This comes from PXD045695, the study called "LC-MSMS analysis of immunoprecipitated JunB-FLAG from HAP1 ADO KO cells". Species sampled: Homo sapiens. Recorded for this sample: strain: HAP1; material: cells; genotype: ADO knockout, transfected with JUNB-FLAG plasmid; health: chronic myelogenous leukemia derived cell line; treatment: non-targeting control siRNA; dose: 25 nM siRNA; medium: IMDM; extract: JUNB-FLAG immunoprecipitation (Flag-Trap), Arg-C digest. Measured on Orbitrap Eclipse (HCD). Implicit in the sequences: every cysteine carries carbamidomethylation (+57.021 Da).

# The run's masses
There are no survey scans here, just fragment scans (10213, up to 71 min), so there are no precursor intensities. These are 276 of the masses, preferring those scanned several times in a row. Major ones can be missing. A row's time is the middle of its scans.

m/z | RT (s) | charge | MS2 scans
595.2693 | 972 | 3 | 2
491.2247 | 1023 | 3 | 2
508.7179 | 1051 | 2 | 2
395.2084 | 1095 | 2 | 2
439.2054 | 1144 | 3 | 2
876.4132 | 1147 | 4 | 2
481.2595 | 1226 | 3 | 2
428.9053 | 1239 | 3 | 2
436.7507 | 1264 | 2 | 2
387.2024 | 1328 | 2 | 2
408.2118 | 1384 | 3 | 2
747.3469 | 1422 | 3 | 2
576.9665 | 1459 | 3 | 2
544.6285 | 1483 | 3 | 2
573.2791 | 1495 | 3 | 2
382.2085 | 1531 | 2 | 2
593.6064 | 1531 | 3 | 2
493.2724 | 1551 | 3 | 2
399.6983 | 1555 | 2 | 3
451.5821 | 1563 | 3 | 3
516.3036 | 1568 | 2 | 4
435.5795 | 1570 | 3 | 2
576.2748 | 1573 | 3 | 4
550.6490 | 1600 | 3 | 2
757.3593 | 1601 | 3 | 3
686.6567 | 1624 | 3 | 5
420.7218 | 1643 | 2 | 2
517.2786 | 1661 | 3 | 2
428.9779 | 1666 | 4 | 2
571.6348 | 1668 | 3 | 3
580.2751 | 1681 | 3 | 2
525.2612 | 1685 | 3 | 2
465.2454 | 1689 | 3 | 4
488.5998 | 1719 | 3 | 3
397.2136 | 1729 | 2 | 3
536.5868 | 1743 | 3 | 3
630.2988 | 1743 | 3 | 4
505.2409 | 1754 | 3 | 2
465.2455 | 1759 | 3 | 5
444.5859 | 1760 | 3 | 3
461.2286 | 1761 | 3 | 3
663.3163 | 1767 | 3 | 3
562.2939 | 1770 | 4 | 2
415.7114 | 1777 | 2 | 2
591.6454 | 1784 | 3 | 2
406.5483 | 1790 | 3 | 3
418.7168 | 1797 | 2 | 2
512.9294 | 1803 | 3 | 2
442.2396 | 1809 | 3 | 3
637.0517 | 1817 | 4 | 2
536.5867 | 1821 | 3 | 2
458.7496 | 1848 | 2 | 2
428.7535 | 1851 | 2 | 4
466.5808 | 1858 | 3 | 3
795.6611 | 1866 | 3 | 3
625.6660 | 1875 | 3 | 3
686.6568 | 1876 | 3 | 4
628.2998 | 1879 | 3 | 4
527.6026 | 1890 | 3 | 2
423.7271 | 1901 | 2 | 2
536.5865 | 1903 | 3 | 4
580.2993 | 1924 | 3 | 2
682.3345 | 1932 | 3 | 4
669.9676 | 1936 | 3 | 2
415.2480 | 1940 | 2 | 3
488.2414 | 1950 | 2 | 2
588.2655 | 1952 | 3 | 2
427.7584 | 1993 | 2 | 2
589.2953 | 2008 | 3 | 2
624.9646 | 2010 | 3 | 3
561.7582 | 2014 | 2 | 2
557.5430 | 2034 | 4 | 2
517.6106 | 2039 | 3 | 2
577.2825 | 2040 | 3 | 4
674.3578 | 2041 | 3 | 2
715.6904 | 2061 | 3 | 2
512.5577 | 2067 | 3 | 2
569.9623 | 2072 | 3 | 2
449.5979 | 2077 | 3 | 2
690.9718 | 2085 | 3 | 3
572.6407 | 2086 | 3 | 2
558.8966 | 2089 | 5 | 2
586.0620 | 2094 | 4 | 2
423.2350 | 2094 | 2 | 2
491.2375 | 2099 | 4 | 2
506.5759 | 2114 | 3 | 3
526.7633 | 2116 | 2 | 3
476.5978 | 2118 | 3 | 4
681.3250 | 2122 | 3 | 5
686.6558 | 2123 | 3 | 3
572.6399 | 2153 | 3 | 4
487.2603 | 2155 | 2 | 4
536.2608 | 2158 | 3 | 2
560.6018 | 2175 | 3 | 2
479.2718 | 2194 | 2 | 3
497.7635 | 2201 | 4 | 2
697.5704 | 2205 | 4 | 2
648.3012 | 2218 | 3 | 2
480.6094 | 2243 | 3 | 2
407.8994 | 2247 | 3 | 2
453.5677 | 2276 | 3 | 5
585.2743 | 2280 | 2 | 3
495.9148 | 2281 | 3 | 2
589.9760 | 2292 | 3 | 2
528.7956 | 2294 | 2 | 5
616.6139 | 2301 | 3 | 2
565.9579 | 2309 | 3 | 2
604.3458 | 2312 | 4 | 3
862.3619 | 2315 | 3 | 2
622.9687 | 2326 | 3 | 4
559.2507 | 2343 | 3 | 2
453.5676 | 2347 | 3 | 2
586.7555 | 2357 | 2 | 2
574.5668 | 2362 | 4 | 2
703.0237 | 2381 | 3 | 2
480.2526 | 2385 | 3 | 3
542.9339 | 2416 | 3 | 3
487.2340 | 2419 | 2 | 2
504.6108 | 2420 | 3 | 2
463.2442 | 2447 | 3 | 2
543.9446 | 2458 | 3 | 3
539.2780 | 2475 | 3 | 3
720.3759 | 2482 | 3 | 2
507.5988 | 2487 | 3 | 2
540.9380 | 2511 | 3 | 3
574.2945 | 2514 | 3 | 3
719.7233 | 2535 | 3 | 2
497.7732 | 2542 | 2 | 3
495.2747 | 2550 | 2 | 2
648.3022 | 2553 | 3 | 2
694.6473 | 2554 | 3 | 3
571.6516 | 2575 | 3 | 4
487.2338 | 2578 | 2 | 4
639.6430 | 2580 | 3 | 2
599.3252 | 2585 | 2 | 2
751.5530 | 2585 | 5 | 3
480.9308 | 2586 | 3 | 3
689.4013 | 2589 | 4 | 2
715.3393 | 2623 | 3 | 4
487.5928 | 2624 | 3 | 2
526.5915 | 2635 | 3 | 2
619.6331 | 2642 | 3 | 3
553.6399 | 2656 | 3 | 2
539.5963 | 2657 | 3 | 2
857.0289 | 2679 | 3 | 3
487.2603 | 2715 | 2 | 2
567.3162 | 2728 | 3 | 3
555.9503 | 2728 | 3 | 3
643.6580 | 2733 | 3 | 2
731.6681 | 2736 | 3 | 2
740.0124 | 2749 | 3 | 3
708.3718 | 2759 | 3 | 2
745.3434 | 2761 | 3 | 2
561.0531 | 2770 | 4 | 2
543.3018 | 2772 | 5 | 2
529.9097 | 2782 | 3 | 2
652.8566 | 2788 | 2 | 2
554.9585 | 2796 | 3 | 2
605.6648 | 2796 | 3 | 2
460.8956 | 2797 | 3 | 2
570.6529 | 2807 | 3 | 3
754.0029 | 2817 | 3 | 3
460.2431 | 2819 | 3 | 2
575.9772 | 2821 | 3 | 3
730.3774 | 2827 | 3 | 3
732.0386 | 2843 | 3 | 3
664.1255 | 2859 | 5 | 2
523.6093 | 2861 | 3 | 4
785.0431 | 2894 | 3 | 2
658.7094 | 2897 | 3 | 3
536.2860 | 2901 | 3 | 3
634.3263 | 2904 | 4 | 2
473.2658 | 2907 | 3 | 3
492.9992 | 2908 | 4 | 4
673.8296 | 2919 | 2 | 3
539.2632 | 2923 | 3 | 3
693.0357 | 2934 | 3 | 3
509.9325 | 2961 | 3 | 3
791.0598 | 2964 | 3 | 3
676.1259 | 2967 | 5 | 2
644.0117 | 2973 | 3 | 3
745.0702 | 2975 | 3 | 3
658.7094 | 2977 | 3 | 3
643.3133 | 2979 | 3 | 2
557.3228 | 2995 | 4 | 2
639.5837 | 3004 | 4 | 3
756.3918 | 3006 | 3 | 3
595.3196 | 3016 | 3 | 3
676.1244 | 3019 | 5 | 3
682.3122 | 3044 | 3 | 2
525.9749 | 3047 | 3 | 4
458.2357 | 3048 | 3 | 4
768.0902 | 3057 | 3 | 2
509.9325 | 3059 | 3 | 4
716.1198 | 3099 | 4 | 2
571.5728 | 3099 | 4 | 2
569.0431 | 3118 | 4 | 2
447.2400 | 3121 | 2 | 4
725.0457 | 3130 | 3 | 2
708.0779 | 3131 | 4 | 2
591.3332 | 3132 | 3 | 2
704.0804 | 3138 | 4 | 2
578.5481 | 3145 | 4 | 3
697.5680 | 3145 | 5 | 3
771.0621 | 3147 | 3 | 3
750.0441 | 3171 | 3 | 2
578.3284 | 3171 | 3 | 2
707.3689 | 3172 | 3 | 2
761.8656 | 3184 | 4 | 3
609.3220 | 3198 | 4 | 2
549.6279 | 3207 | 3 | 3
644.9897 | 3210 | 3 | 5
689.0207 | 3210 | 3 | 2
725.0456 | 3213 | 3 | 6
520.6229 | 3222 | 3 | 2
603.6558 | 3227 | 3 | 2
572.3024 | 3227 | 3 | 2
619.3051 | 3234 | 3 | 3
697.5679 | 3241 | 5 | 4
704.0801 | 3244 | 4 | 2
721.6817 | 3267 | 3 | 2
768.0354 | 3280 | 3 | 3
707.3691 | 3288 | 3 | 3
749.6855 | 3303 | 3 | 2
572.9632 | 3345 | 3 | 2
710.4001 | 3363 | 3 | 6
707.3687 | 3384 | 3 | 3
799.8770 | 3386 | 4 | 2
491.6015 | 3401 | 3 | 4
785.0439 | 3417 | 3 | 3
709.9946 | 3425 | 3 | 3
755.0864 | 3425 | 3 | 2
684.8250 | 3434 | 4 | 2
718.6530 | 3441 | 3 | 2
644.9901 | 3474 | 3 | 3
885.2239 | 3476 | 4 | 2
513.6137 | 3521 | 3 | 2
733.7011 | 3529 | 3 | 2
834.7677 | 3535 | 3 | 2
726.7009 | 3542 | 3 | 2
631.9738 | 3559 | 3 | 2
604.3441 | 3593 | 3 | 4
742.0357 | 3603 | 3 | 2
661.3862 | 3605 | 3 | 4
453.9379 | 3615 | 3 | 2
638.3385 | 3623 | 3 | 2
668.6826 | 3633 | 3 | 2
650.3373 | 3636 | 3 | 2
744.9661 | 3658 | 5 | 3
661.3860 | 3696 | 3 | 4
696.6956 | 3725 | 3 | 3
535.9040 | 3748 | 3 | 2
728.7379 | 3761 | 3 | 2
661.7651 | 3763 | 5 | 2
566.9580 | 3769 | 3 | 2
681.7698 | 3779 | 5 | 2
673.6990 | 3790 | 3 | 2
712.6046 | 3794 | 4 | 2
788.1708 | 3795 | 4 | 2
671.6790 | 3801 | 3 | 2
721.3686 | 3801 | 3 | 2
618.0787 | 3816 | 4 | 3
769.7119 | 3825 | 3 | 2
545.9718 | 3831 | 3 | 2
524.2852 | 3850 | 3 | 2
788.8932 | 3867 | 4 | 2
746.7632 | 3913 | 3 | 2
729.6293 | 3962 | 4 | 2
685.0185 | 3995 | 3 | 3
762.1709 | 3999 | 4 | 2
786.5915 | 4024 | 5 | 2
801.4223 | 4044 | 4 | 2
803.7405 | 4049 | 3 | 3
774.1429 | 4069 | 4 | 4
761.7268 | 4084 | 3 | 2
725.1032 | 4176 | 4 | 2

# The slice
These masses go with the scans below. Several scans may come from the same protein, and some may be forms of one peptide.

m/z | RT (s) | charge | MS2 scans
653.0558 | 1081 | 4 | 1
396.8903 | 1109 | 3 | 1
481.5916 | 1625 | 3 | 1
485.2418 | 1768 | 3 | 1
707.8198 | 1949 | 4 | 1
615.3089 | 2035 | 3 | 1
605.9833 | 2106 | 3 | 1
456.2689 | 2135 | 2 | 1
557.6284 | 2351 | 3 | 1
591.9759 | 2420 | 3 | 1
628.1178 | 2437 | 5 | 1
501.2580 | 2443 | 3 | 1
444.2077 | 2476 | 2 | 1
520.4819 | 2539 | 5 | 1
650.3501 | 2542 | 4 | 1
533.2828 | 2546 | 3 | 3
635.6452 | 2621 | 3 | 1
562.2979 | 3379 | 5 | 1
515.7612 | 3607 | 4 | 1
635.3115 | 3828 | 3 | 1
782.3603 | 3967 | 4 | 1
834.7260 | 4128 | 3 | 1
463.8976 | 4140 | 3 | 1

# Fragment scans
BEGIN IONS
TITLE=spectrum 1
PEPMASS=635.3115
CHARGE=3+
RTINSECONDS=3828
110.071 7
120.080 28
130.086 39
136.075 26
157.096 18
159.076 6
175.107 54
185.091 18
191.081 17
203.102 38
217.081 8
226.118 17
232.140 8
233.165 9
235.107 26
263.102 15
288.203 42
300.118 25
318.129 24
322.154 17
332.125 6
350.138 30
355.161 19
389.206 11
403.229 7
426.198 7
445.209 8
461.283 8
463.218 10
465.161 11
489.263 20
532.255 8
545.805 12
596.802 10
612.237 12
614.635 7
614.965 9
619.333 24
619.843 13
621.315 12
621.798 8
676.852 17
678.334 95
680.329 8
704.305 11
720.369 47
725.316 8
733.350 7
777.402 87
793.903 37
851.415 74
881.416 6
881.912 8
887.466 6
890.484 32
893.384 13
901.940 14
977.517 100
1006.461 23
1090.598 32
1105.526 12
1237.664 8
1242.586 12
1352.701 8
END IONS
Interpreted peaks:
imm. F 120.080
int VG 157.096
a2 175.107
b2-H2O 185.091
b2 203.102
int TD 217.081
y2 232.140
int FS 235.107
int DF 263.102
b3-H2O 300.118
b3 318.129
y7++ 389.206
y4 461.283
int SDFL 463.218
int DFSD 465.161
y9++ 489.263
y10++ 545.805
y11++ 619.333
y5 621.315
y12++ 676.852
y6 678.334
y13++ 720.369
y7 777.402
y14++ 793.903
y15++ 851.415
y8 890.484
y16++ 901.940
y9 977.517
y10 1090.598
y11 1237.664
y12 1352.701
Candidate sequences:
  TTDFSDFLSIVGCTKGR: confident

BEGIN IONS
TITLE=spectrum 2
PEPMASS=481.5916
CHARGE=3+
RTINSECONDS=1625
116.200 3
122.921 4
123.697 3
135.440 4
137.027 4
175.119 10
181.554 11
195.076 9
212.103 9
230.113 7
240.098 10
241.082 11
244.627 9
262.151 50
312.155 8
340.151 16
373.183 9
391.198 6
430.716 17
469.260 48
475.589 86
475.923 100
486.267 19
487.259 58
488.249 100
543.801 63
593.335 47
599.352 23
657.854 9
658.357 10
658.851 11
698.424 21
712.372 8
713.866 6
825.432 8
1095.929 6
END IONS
Interpreted peaks:
y1 175.119
a2 230.113
b2-H2O 240.098
b2-NH3 241.082
y4++ 244.627
y2 262.151
b3-NH3 340.151
y3-H2O 373.183
y3 391.198
y7++ 430.716
b8-H2O++ 469.260
precursor-H2O+++ 475.589
precursor-NH3+++ 475.923
int IRTD 486.267
y8++ 487.259
y4 488.249
y9++ 543.801
y10++ 593.335
y11++ 657.854
y11++ isotope 658.357
Candidate sequences:
  QEVLIRTDPESR: confident

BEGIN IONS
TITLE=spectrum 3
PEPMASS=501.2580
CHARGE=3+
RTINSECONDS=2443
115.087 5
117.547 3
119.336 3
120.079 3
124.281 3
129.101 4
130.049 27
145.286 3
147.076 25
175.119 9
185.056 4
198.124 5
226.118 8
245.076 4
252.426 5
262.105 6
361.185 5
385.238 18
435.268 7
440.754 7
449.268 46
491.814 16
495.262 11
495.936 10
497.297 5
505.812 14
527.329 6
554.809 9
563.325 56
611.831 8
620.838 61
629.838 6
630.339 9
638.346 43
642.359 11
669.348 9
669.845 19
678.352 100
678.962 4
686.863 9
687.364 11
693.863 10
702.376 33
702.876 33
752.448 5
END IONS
Interpreted peaks:
y1-NH3 130.049
y1 147.076
y2-NH3 245.076
y2 262.105
b6++ 385.238
b7-NH3++ 440.754
b7++ 449.268
precursor-H2O+++ 495.262
b8-NH3++ 497.297
b8++ 505.812
b9-NH3++ 554.809
b9++ 563.325
b10-H2O++ 611.831
b10++ 620.838
b11-H2O++ 669.348
b11-NH3++ 669.845
b11++ 678.352
b6-NH3 752.448
Candidate sequences:
  RRTLLEQLDDDQ: confident

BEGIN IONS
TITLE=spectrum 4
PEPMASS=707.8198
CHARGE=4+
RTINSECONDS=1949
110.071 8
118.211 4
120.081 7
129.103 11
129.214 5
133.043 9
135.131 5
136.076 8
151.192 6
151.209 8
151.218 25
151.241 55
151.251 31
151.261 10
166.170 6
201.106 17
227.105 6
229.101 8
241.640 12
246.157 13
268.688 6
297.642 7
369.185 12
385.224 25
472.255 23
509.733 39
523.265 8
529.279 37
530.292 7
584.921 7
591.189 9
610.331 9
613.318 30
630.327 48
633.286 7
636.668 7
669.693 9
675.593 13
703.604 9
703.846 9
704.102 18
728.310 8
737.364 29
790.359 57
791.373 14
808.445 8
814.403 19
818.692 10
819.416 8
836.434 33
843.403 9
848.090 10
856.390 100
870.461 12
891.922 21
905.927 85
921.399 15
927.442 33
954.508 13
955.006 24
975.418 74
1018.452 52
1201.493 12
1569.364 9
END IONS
Interpreted peaks:
imm. C(cam) 133.043
int PM-CO 201.106
int PE 227.105
int PM 229.101
b4++ 241.640
y2 246.157
b3 385.224
y4 472.255
y9++ 509.733
y5 529.279
b5 613.318
y6 630.327
int PEPRQE 737.364
y7 790.359
y14++ 814.403
b21+++ 818.692
b14++ 856.390
b15++ 905.927
y8 921.399
y16++ 927.442
b8 975.418
y9 1018.452
b10 1201.493
Candidate sequences:
  REVPMCSDPEPRQEVPMCTGPEAR: confident

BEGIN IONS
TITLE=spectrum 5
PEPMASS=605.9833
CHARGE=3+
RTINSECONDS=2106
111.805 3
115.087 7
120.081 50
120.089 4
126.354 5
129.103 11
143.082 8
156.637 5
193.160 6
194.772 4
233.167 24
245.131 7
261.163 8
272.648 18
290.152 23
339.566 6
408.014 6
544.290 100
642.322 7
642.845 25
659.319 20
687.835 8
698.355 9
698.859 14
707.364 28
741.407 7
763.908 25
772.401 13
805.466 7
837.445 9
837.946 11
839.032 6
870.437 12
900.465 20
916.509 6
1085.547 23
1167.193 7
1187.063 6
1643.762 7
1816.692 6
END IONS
Interpreted peaks:
a2 115.087
imm. F 120.081
b2 143.082
int FL-CO 233.167
int FL 261.163
y5++ 272.648
b3 290.152
y5 544.290
y13++ 642.845
y6 659.319
y14-H2O++ 698.355
y14-NH3++ 698.859
y14++ 707.364
y15++ 763.908
y7 772.401
y16++ 837.445
y16++ isotope 837.946
y9 900.465
b9 916.509
y11 1085.547
Candidate sequences:
  AAFLEAKGQGALDPNGTR: confident

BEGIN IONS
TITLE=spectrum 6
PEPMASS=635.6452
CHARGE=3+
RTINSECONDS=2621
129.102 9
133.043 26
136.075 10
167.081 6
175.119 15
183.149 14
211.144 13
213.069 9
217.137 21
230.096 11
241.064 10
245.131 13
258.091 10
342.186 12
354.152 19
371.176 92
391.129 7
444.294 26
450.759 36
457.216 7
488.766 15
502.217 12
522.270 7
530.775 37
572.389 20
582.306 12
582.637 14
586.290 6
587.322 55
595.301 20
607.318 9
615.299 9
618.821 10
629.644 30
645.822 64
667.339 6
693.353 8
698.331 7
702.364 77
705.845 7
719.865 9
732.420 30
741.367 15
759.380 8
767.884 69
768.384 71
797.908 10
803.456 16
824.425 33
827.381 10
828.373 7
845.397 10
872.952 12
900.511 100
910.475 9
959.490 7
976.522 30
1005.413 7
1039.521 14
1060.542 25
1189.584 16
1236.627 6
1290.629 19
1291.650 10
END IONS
Interpreted peaks:
a1 133.043
y1 175.119
int PL-CO 183.149
int PL 211.144
int LM-CO 217.137
a2 230.096
int LM 245.131
b2 258.091
int PLM 342.186
b3 371.176
int TEC 391.129
y4 444.294
y8++ 450.759
b4 502.217
y9++ 530.775
y5 572.389
y15+++ 582.306
y15+++ isotope 582.637
y10-H2O++ 586.290
y10++ 595.301
b5 615.299
precursor-H2O+++ 629.644
y11++ 645.822
y12-H2O++ 693.353
y12++ 702.364
y6 732.420
y13++ 767.884
y13++ isotope 768.384
y7 803.456
y14++ 824.425
b7-H2O 827.381
b7 845.397
y15++ 872.952
y8 900.511
y9 1060.542
y10 1189.584
y11 1290.629
Candidate sequences:
  CPLMLTECPACKGLVR: confident

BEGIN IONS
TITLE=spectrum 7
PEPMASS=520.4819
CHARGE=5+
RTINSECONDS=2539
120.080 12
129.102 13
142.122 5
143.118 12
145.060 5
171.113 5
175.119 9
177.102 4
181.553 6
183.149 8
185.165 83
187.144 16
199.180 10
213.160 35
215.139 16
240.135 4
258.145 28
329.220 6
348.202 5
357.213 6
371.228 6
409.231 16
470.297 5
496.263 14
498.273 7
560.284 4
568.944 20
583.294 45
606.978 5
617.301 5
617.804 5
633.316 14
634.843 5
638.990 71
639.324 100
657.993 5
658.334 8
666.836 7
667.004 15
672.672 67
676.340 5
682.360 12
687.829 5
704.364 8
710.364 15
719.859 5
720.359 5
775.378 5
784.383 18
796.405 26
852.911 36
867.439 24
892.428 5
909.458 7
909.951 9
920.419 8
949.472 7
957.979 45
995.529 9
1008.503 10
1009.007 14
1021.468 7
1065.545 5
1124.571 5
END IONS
Interpreted peaks:
int GI-CO 143.118
int SG 145.060
int GI 171.113
y1 175.119
a2 185.165
int IT-CO 187.144
b2 213.160
int IT 215.139
int EK-H2O 240.135
int EK 258.145
a4 329.220
int PIH 348.202
b4 357.213
int SGII 371.228
y3 409.231
b5 470.297
y4 496.263
y9++ 498.273
y14+++ 568.944
y5 583.294
y16+++ 638.990
y16+++ isotope 639.324
y17+++ 672.672
y6 682.360
y18+++ 710.364
y12++ 719.859
y12++ isotope 720.359
y13-H2O++ 775.378
y13++ 784.383
y7 796.405
y14++ 852.911
y8 867.439
y15++ 909.458
y16-NH3++ 949.472
y16++ 957.979
y9 995.529
y17++ 1008.503
y17++ isotope 1009.007
y10 1124.571
Candidate sequences:
  IVSGIITPIHEQWEKANVSSPHR: confident

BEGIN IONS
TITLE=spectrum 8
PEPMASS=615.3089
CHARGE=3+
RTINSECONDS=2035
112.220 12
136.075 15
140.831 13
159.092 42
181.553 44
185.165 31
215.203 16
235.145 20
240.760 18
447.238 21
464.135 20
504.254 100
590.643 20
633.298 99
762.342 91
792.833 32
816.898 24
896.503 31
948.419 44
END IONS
Interpreted peaks:
imm. W 159.092
a2 185.165
y5 447.238
y6 504.254
y7 633.298
y8 762.342
b8 896.503
y9 948.419
Candidate sequences:
  VLKQCGPLWEEGGSGAR: fairly confident

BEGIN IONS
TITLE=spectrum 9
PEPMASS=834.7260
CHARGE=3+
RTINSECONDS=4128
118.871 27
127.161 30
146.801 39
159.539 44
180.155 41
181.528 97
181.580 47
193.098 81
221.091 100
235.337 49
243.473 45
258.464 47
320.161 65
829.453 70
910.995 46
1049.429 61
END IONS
Interpreted peaks:
a2 193.098
b2 221.091
b3 320.161
y8 1049.429
Candidate sequences:
  GYVFGLENLISIM(ox)EQMRDENQ: tentative

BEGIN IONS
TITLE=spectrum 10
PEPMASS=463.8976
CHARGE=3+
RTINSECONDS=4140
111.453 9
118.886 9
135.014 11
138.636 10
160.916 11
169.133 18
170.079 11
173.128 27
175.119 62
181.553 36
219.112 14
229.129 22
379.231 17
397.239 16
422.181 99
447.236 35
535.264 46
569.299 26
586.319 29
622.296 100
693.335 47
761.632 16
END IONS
Interpreted peaks: no ion series assigned
Candidate sequences: none found

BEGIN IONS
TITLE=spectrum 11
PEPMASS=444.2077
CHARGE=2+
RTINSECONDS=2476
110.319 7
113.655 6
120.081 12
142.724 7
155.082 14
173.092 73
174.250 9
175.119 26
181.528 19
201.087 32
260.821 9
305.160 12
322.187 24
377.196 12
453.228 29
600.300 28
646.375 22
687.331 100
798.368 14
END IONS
Interpreted peaks:
imm. F 120.081
a2 173.092
y1 175.119
b2 201.087
y2-NH3 305.160
y2 322.187
y3 453.228
y4 600.300
y5 687.331
y6-H2O 798.368
Candidate sequences:
  AESFMFR: confident

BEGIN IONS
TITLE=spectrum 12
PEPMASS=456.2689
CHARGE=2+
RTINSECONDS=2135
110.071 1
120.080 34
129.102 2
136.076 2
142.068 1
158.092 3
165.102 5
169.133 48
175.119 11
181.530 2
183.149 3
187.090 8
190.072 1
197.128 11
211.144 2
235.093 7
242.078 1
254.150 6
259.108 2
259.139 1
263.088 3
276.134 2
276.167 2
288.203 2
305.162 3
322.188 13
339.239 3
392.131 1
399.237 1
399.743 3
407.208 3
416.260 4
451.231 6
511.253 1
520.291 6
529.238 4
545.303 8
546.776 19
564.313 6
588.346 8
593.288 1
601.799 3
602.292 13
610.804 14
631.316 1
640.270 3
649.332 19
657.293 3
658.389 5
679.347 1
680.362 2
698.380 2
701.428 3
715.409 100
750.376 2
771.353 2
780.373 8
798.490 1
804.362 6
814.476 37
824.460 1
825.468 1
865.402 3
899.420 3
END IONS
Interpreted peaks:
y1-NH3 158.092
a2 169.133
y1 175.119
b2 197.128
b3 254.150
y2 288.203
y3-NH3 399.237
y3 416.260
y4 545.303
y5 658.389
y6-NH3 698.380
y6 715.409
y7 814.476
Candidate sequences:
  PVGLEQLR: confident

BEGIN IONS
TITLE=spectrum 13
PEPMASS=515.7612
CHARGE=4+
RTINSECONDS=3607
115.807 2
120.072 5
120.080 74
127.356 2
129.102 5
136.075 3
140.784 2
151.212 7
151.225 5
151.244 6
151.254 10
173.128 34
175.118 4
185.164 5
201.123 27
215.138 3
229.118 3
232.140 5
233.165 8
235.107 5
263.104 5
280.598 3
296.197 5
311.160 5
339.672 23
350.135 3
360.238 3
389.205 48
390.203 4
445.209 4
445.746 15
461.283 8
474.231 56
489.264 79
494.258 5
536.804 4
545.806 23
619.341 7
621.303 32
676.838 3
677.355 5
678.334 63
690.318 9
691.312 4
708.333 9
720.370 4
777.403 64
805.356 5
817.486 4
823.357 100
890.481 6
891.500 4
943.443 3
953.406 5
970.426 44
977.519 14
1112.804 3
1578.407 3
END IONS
Compared with scan 1, the neutral mass is about 156.10 Da heavier. The peaks in common include that scan's y6, y7, y7++, y8, y9, y9++, y10++ and y11++. Shifted by that mass: that scan's b3 to 474.231 (b4 here).
Interpreted peaks:
imm. F 120.080
int LS-CO 173.128
y1 175.118
int LS 201.123
y2 232.140
int FS 235.107
int DF 263.104
y5++ 311.160
y6++ 339.672
int DFS 350.135
y3 360.238
y7++ 389.205
y8++ 445.746
y4 461.283
b4 474.231
y9++ 489.264
y10-H2O++ 536.804
y10++ 545.806
y11++ 619.341
b5 621.303
y6 678.334
b6-H2O 690.318
b6 708.333
y7 777.403
b7 823.357
y8 890.481
b8-NH3 953.406
b8 970.426
y9 977.519
Candidate sequences:
  RTTDFSDFLSIVGCTKGR: confident

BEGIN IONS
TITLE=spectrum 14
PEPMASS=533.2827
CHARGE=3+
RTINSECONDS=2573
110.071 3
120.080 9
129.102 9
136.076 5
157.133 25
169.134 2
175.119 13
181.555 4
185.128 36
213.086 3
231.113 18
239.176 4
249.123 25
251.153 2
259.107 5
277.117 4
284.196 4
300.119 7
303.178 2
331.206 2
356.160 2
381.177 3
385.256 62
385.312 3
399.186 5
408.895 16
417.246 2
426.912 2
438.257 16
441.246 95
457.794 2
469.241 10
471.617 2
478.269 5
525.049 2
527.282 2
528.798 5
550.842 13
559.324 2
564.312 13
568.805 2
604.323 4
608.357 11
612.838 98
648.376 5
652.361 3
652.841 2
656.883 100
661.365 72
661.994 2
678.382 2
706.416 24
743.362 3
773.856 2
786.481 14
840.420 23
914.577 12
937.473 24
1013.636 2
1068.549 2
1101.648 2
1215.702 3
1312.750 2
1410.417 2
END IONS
Interpreted peaks:
imm. F 120.080
y1 175.119
a2 249.123
b2-H2O 259.107
b2 277.117
b3-H2O 356.160
y3 385.256
y11+++ 408.895
y12+++ 441.246
y8++ 478.269
precursor-H2O+++ 527.282
y9++ 528.798
y10++ 564.312
y11-NH3++ 604.323
y11++ 612.838
y12-H2O++ 652.361
y12++ 661.365
Candidate sequences:
  EFPPATAREVDPLR: confident
Apparently also in the isolation window: ALVPDSVKKELLQR, 3+, precursor 532.65. Ions: b2 185.128, b3 284.196, y2 303.178, y6 786.481, y7 914.577, y10 1215.702, y11 1312.750

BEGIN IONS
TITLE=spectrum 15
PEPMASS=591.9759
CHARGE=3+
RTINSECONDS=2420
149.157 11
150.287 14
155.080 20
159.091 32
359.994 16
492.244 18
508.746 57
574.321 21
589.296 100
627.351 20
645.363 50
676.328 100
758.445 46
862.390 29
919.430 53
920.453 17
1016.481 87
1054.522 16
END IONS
Interpreted peaks:
int PG 155.080
imm. W 159.091
y4 492.244
y9++ 508.746
b6 574.321
y5 589.296
b7-H2O 627.351
b7 645.363
y6 676.328
b8 758.445
y8 919.430
y9 1016.481
Candidate sequences:
  SKATSVALPGWSPSETR: confident

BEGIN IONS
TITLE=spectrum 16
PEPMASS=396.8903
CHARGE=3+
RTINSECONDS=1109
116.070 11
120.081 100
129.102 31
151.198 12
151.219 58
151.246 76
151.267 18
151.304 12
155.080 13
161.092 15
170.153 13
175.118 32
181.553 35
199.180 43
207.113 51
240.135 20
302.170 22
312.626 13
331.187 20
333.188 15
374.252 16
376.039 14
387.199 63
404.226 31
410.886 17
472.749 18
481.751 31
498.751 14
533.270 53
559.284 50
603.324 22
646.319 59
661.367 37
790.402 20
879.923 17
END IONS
Interpreted peaks:
y1 175.118
a2 199.180
y6++ 331.187
y3 333.188
y4-NH3 387.199
y4 404.226
y9-H2O++ 472.749
y9++ 481.751
y5 533.270
y6 661.367
y7 790.402
Candidate sequences:
  LLATEKEASAR: confident

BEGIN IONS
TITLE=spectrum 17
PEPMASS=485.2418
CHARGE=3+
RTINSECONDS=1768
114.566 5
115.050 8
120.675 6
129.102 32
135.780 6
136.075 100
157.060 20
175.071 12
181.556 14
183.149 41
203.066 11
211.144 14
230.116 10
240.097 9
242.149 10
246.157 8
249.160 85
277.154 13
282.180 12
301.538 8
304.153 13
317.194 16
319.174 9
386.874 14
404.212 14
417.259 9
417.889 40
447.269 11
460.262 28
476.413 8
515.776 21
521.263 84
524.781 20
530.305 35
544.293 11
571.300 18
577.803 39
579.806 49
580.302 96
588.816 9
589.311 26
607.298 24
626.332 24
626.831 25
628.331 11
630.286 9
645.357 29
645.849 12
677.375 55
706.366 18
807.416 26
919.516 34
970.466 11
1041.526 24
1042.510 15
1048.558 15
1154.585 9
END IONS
Interpreted peaks:
imm. Y 136.075
a2 175.071
b2 203.066
int PLA 282.180
y5++ 304.153
y3 319.174
y7++ 404.212
y11+++ 417.889
y4 447.269
y9++ 521.263
y10++ 577.803
y5 607.298
y11++ 626.332
y11++ isotope 626.831
int PLAYTV 645.357
y6 706.366
y7 807.416
y8 970.466
y9 1041.526
y10 1154.585
Candidate sequences:
  SDPLAYTVCKGSR: confident

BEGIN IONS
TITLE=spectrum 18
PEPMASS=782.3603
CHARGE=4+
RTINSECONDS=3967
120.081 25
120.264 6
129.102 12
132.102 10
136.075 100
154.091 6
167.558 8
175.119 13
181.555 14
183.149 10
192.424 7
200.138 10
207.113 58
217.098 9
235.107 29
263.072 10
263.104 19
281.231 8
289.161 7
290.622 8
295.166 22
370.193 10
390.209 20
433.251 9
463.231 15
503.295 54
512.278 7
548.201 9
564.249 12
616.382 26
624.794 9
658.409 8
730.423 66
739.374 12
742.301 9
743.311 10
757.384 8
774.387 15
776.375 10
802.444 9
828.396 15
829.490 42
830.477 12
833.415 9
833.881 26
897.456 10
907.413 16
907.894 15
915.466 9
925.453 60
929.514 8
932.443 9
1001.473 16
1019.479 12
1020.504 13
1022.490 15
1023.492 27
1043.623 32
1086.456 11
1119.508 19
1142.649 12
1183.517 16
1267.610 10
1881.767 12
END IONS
Interpreted peaks:
imm. F 120.081
y1 132.102
imm. Y 136.075
a2 235.107
b2 263.104
y2 295.166
int PDHL 463.231
int PGYDD 548.201
b5 564.249
b7 774.387
b18-NH3++ 907.413
b9 932.443
b10-H2O 1001.473
b10 1019.479
y9 1086.456
y10-CH4SO 1119.508
y10 1183.517
Candidate sequences:
  FDPFGPIGTSPPGPNPDHLPPPGYDDM(ox)YL: fairly confident

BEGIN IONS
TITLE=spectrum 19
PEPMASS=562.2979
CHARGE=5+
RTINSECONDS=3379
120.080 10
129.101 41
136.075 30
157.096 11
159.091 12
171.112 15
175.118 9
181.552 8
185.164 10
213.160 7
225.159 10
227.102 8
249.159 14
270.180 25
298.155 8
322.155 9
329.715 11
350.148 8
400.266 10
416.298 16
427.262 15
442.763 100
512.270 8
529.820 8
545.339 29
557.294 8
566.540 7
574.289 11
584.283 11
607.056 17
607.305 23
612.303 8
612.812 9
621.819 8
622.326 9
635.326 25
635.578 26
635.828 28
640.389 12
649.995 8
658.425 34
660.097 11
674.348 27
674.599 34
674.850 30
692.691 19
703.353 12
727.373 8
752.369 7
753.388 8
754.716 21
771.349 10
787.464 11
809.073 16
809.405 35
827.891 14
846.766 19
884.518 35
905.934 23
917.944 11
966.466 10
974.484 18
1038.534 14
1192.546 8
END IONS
Interpreted peaks:
int GV-CO 129.101
imm. Y 136.075
int GV 157.096
imm. W 159.091
b2 171.112
y1 175.118
int VL-CO 185.164
int VL 213.160
int PE 227.102
b3 270.180
int YW-CO 322.155
y5++ 329.715
int YW 350.148
y3 416.298
y7++ 442.763
y4 545.339
y9++ 557.294
y15+++ 612.303
y10-H2O++ 612.812
y10++ 621.819
y10++ isotope 622.326
y16+++ 649.995
y5 658.425
y17+++ 692.691
y11++ 703.353
y18+++ 754.716
y6 787.464
y19+++ 809.073
y19+++ isotope 809.405
y20+++ 846.766
y7 884.518
y15++ 917.944
y16++ 974.484
y17++ 1038.534
Candidate sequences:
  LGVLYWKLDADKYENDPELEKIR: confident

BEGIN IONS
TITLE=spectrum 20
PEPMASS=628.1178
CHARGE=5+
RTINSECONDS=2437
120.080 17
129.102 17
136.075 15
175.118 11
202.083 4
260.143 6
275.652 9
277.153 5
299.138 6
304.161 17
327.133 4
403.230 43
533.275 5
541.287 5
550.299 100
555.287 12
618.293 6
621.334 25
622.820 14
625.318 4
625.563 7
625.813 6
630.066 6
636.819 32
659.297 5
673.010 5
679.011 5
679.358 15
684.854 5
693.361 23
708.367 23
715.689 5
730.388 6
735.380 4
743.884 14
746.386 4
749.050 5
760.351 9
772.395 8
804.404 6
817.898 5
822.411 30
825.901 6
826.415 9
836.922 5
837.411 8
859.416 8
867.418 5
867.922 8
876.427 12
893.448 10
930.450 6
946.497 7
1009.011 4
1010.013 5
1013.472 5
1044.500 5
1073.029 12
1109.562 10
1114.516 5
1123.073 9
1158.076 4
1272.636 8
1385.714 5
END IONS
Interpreted peaks:
imm. F 120.080
imm. Y 136.075
y1 175.118
int NS 202.083
b2 260.143
y4++ 275.652
int IY 277.153
int YY-CO 299.138
y2 304.161
int YY 327.133
y3 403.230
y4-NH3 533.275
y4 550.299
b9++ 555.287
b5 618.293
y5 621.334
y11++ 625.318
b10++ 636.819
b11++ 693.361
y6 708.367
b18+++ 715.689
b12++ 743.884
b6 746.386
b13++ 772.395
y7-H2O 804.404
y7 822.411
y15++ 825.901
b14++ 836.922
y16-H2O++ 867.418
y16-NH3++ 867.922
y16++ 876.427
y8 893.448
b8 946.497
b18++ 1073.029
b9 1109.562
b20++ 1158.076
b10 1272.636
b11 1385.714
Candidate sequences:
  MKETQKSIYYITGESKEQVANSAFVER: confident

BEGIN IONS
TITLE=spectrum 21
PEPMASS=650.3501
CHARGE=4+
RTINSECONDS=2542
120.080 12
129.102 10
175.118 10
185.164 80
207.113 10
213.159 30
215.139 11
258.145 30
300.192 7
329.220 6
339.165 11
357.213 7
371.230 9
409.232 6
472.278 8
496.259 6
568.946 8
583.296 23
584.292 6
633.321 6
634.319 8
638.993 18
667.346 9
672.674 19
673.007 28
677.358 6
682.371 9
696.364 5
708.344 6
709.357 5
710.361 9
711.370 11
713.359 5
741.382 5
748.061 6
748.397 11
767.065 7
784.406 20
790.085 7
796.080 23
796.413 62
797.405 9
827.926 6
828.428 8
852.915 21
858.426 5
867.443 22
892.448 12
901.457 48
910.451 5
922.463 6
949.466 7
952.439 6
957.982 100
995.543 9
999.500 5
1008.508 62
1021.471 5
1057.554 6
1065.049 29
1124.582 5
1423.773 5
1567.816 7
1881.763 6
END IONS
Same neutral mass as scan 7, at another charge and at about the same time. Recurring here: that scan's y10, y14++, y14+++, y16++, y16+++, y17++, y17+++ and y18+++.
Interpreted peaks:
y1 175.118
a2 185.164
b2 213.159
int IT 215.139
int EK 258.145
b3 300.192
a4 329.220
b4 357.213
int SGII 371.230
y3 409.232
y4 496.259
y14+++ 568.946
y5 583.296
y16+++ 638.993
y17+++ 672.674
y17+++ isotope 673.007
y6 682.371
y18+++ 710.361
y19+++ 748.061
y19+++ isotope 748.397
y20+++ 767.065
y21+++ 796.080
y7 796.413
y14++ 852.915
y8 867.443
y16-NH3++ 949.466
y16++ 957.982
y9 995.543
y17-H2O++ 999.500
y17++ 1008.508
y18++ 1065.049
y10 1124.582
Candidate sequences:
  IVSGIITPIHEQWEKANVSSPHR: confident

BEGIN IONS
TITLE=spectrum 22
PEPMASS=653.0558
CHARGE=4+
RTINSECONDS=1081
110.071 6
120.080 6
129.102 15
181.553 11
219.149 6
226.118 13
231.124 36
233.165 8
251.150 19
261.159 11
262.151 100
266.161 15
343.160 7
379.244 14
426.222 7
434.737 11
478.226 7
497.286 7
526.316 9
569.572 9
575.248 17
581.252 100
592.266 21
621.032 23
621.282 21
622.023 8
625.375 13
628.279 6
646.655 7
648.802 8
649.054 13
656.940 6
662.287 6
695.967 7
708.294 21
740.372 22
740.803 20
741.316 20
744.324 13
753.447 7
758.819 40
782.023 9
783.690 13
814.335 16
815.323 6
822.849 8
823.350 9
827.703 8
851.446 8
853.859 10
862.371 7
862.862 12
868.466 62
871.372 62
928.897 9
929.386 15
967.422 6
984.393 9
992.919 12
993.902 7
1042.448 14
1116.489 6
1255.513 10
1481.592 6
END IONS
Interpreted peaks:
imm. H 110.071
imm. F 120.080
int PQ 226.118
int LF-CO 233.165
int HL 251.150
int LF 261.159
y2 262.151
b2 266.161
int VQD 343.160
b3 379.244
b7-NH3++ 426.222
b7++ 434.737
y4 478.226
int HLFV 497.286
b4 526.316
y5-NH3 575.248
y14+++ 581.252
y5 592.266
y20++++ 621.032
y20++++ isotope 621.282
b5 625.375
y10++ 628.279
precursor-NH3++++ 648.802
precursor-NH3++++ isotope 649.054
y16+++ 662.287
y11++ 708.294
y18+++ 744.324
b6 753.447
y12++ 758.819
y19+++ 782.023
y13-NH3++ 814.335
y13++ 822.849
y13++ isotope 823.350
y20+++ 827.703
b7-NH3 851.446
y7-H2O 862.371
y14-NH3++ 862.862
b7 868.466
y14++ 871.372
y15++ 928.897
y8 967.422
y16-NH3++ 984.393
y16++ 992.919
y17++ 1042.448
Candidate sequences:
  KHLFVQDPQTCKCSCKNTDSR: confident

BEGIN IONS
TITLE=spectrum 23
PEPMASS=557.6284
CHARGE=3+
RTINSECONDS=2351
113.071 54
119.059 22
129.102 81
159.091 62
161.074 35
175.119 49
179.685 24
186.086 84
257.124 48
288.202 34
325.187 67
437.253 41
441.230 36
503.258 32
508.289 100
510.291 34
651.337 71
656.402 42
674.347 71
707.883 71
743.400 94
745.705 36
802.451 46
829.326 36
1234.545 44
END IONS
Interpreted peaks:
y1 175.119
b2 186.086
b3 257.124
y2 288.202
y10++ 651.337
y5 674.347
y11++ 707.883
y12++ 743.400
y6 802.451
Candidate sequences:
  ANALEEQLKEQELR: confident

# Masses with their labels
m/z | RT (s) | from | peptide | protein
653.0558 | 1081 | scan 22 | KHLFVQDPQTCKCSCKNTDSR | VEGFA
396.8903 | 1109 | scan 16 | LLATEKEASAR | MCL1
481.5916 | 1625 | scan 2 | QEVLIRTDPESR | FAM120B
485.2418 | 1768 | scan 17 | SDPLAYTVCKGSR | SMYD3
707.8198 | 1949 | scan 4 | REVPMCSDPEPRQEVPMCTGPEAR | FAM120B
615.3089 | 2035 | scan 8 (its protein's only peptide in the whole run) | VLKQCGPLWEEGGSGAR | OTUD3 (rests on one peptide)
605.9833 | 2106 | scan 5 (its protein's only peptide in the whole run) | AAFLEAKGQGALDPNGTR | CBX8 (rests on one peptide)
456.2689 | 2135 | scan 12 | PVGLEQLR | ADI1
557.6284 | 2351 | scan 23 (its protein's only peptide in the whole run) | ANALEEQLKEQELR | RAB11FIP3 (rests on one peptide)
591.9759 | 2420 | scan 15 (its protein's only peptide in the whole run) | SKATSVALPGWSPSETR | PKN2 (rests on one peptide)
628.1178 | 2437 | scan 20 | MKETQKSIYYITGESKEQVANSAFVER | HSP90AB1
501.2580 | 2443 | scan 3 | RRTLLEQLDDDQ | PRPF40A
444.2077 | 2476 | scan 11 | AESFMFR | MTAP
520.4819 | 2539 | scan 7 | IVSGIITPIHEQWEKANVSSPHR | PSMF1
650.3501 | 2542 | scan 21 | IVSGIITPIHEQWEKANVSSPHR | PSMF1
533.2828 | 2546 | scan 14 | EFPPATAREVDPLR | PSMF1
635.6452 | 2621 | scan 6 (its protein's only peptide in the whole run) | CPLMLTECPACKGLVR | TRAF2 (rests on one peptide)
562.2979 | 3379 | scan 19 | LGVLYWKLDADKYENDPELEKIR | ADI1
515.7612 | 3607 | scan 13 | RTTDFSDFLSIVGCTKGR | CHORDC1
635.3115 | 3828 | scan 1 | TTDFSDFLSIVGCTKGR | CHORDC1
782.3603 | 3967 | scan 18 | FDPFGPIGTSPPGPNPDHLPPPGYDDM(ox)YL | PSMF1
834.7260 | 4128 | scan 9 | GYVFGLENLISIM(ox)EQMRDENQ (uncertain) | IP6K1, if the peptide is right
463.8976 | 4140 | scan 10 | unassigned | -

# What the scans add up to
- Scans 1 and 13: 2 peptides of Cysteine and histidine-rich domain-containing protein 1 (CHORDC1, Q9UHD1). These scans cover residues 46-63 of its 332 residues.
- Scans 2 and 4: 2 peptides of Constitutive coactivator of peroxisome proliferator-activated receptor gamma (FAM120B, Q96EK7). These scans cover residues 399-422 and 483-494 of its 910 residues.
- Scans 7, 14, 18 and 21: 3 peptides of Proteasome inhibitor PI31 subunit (PSMF1, Q92530). These scans cover residues 134-170 and 243-271 of its 271 residues.
- Scans 12 and 19: 2 peptides of Acireductone dioxygenase (ADI1, Q9BV57). These scans cover residues 25-32 and 34-56 of its 179 residues.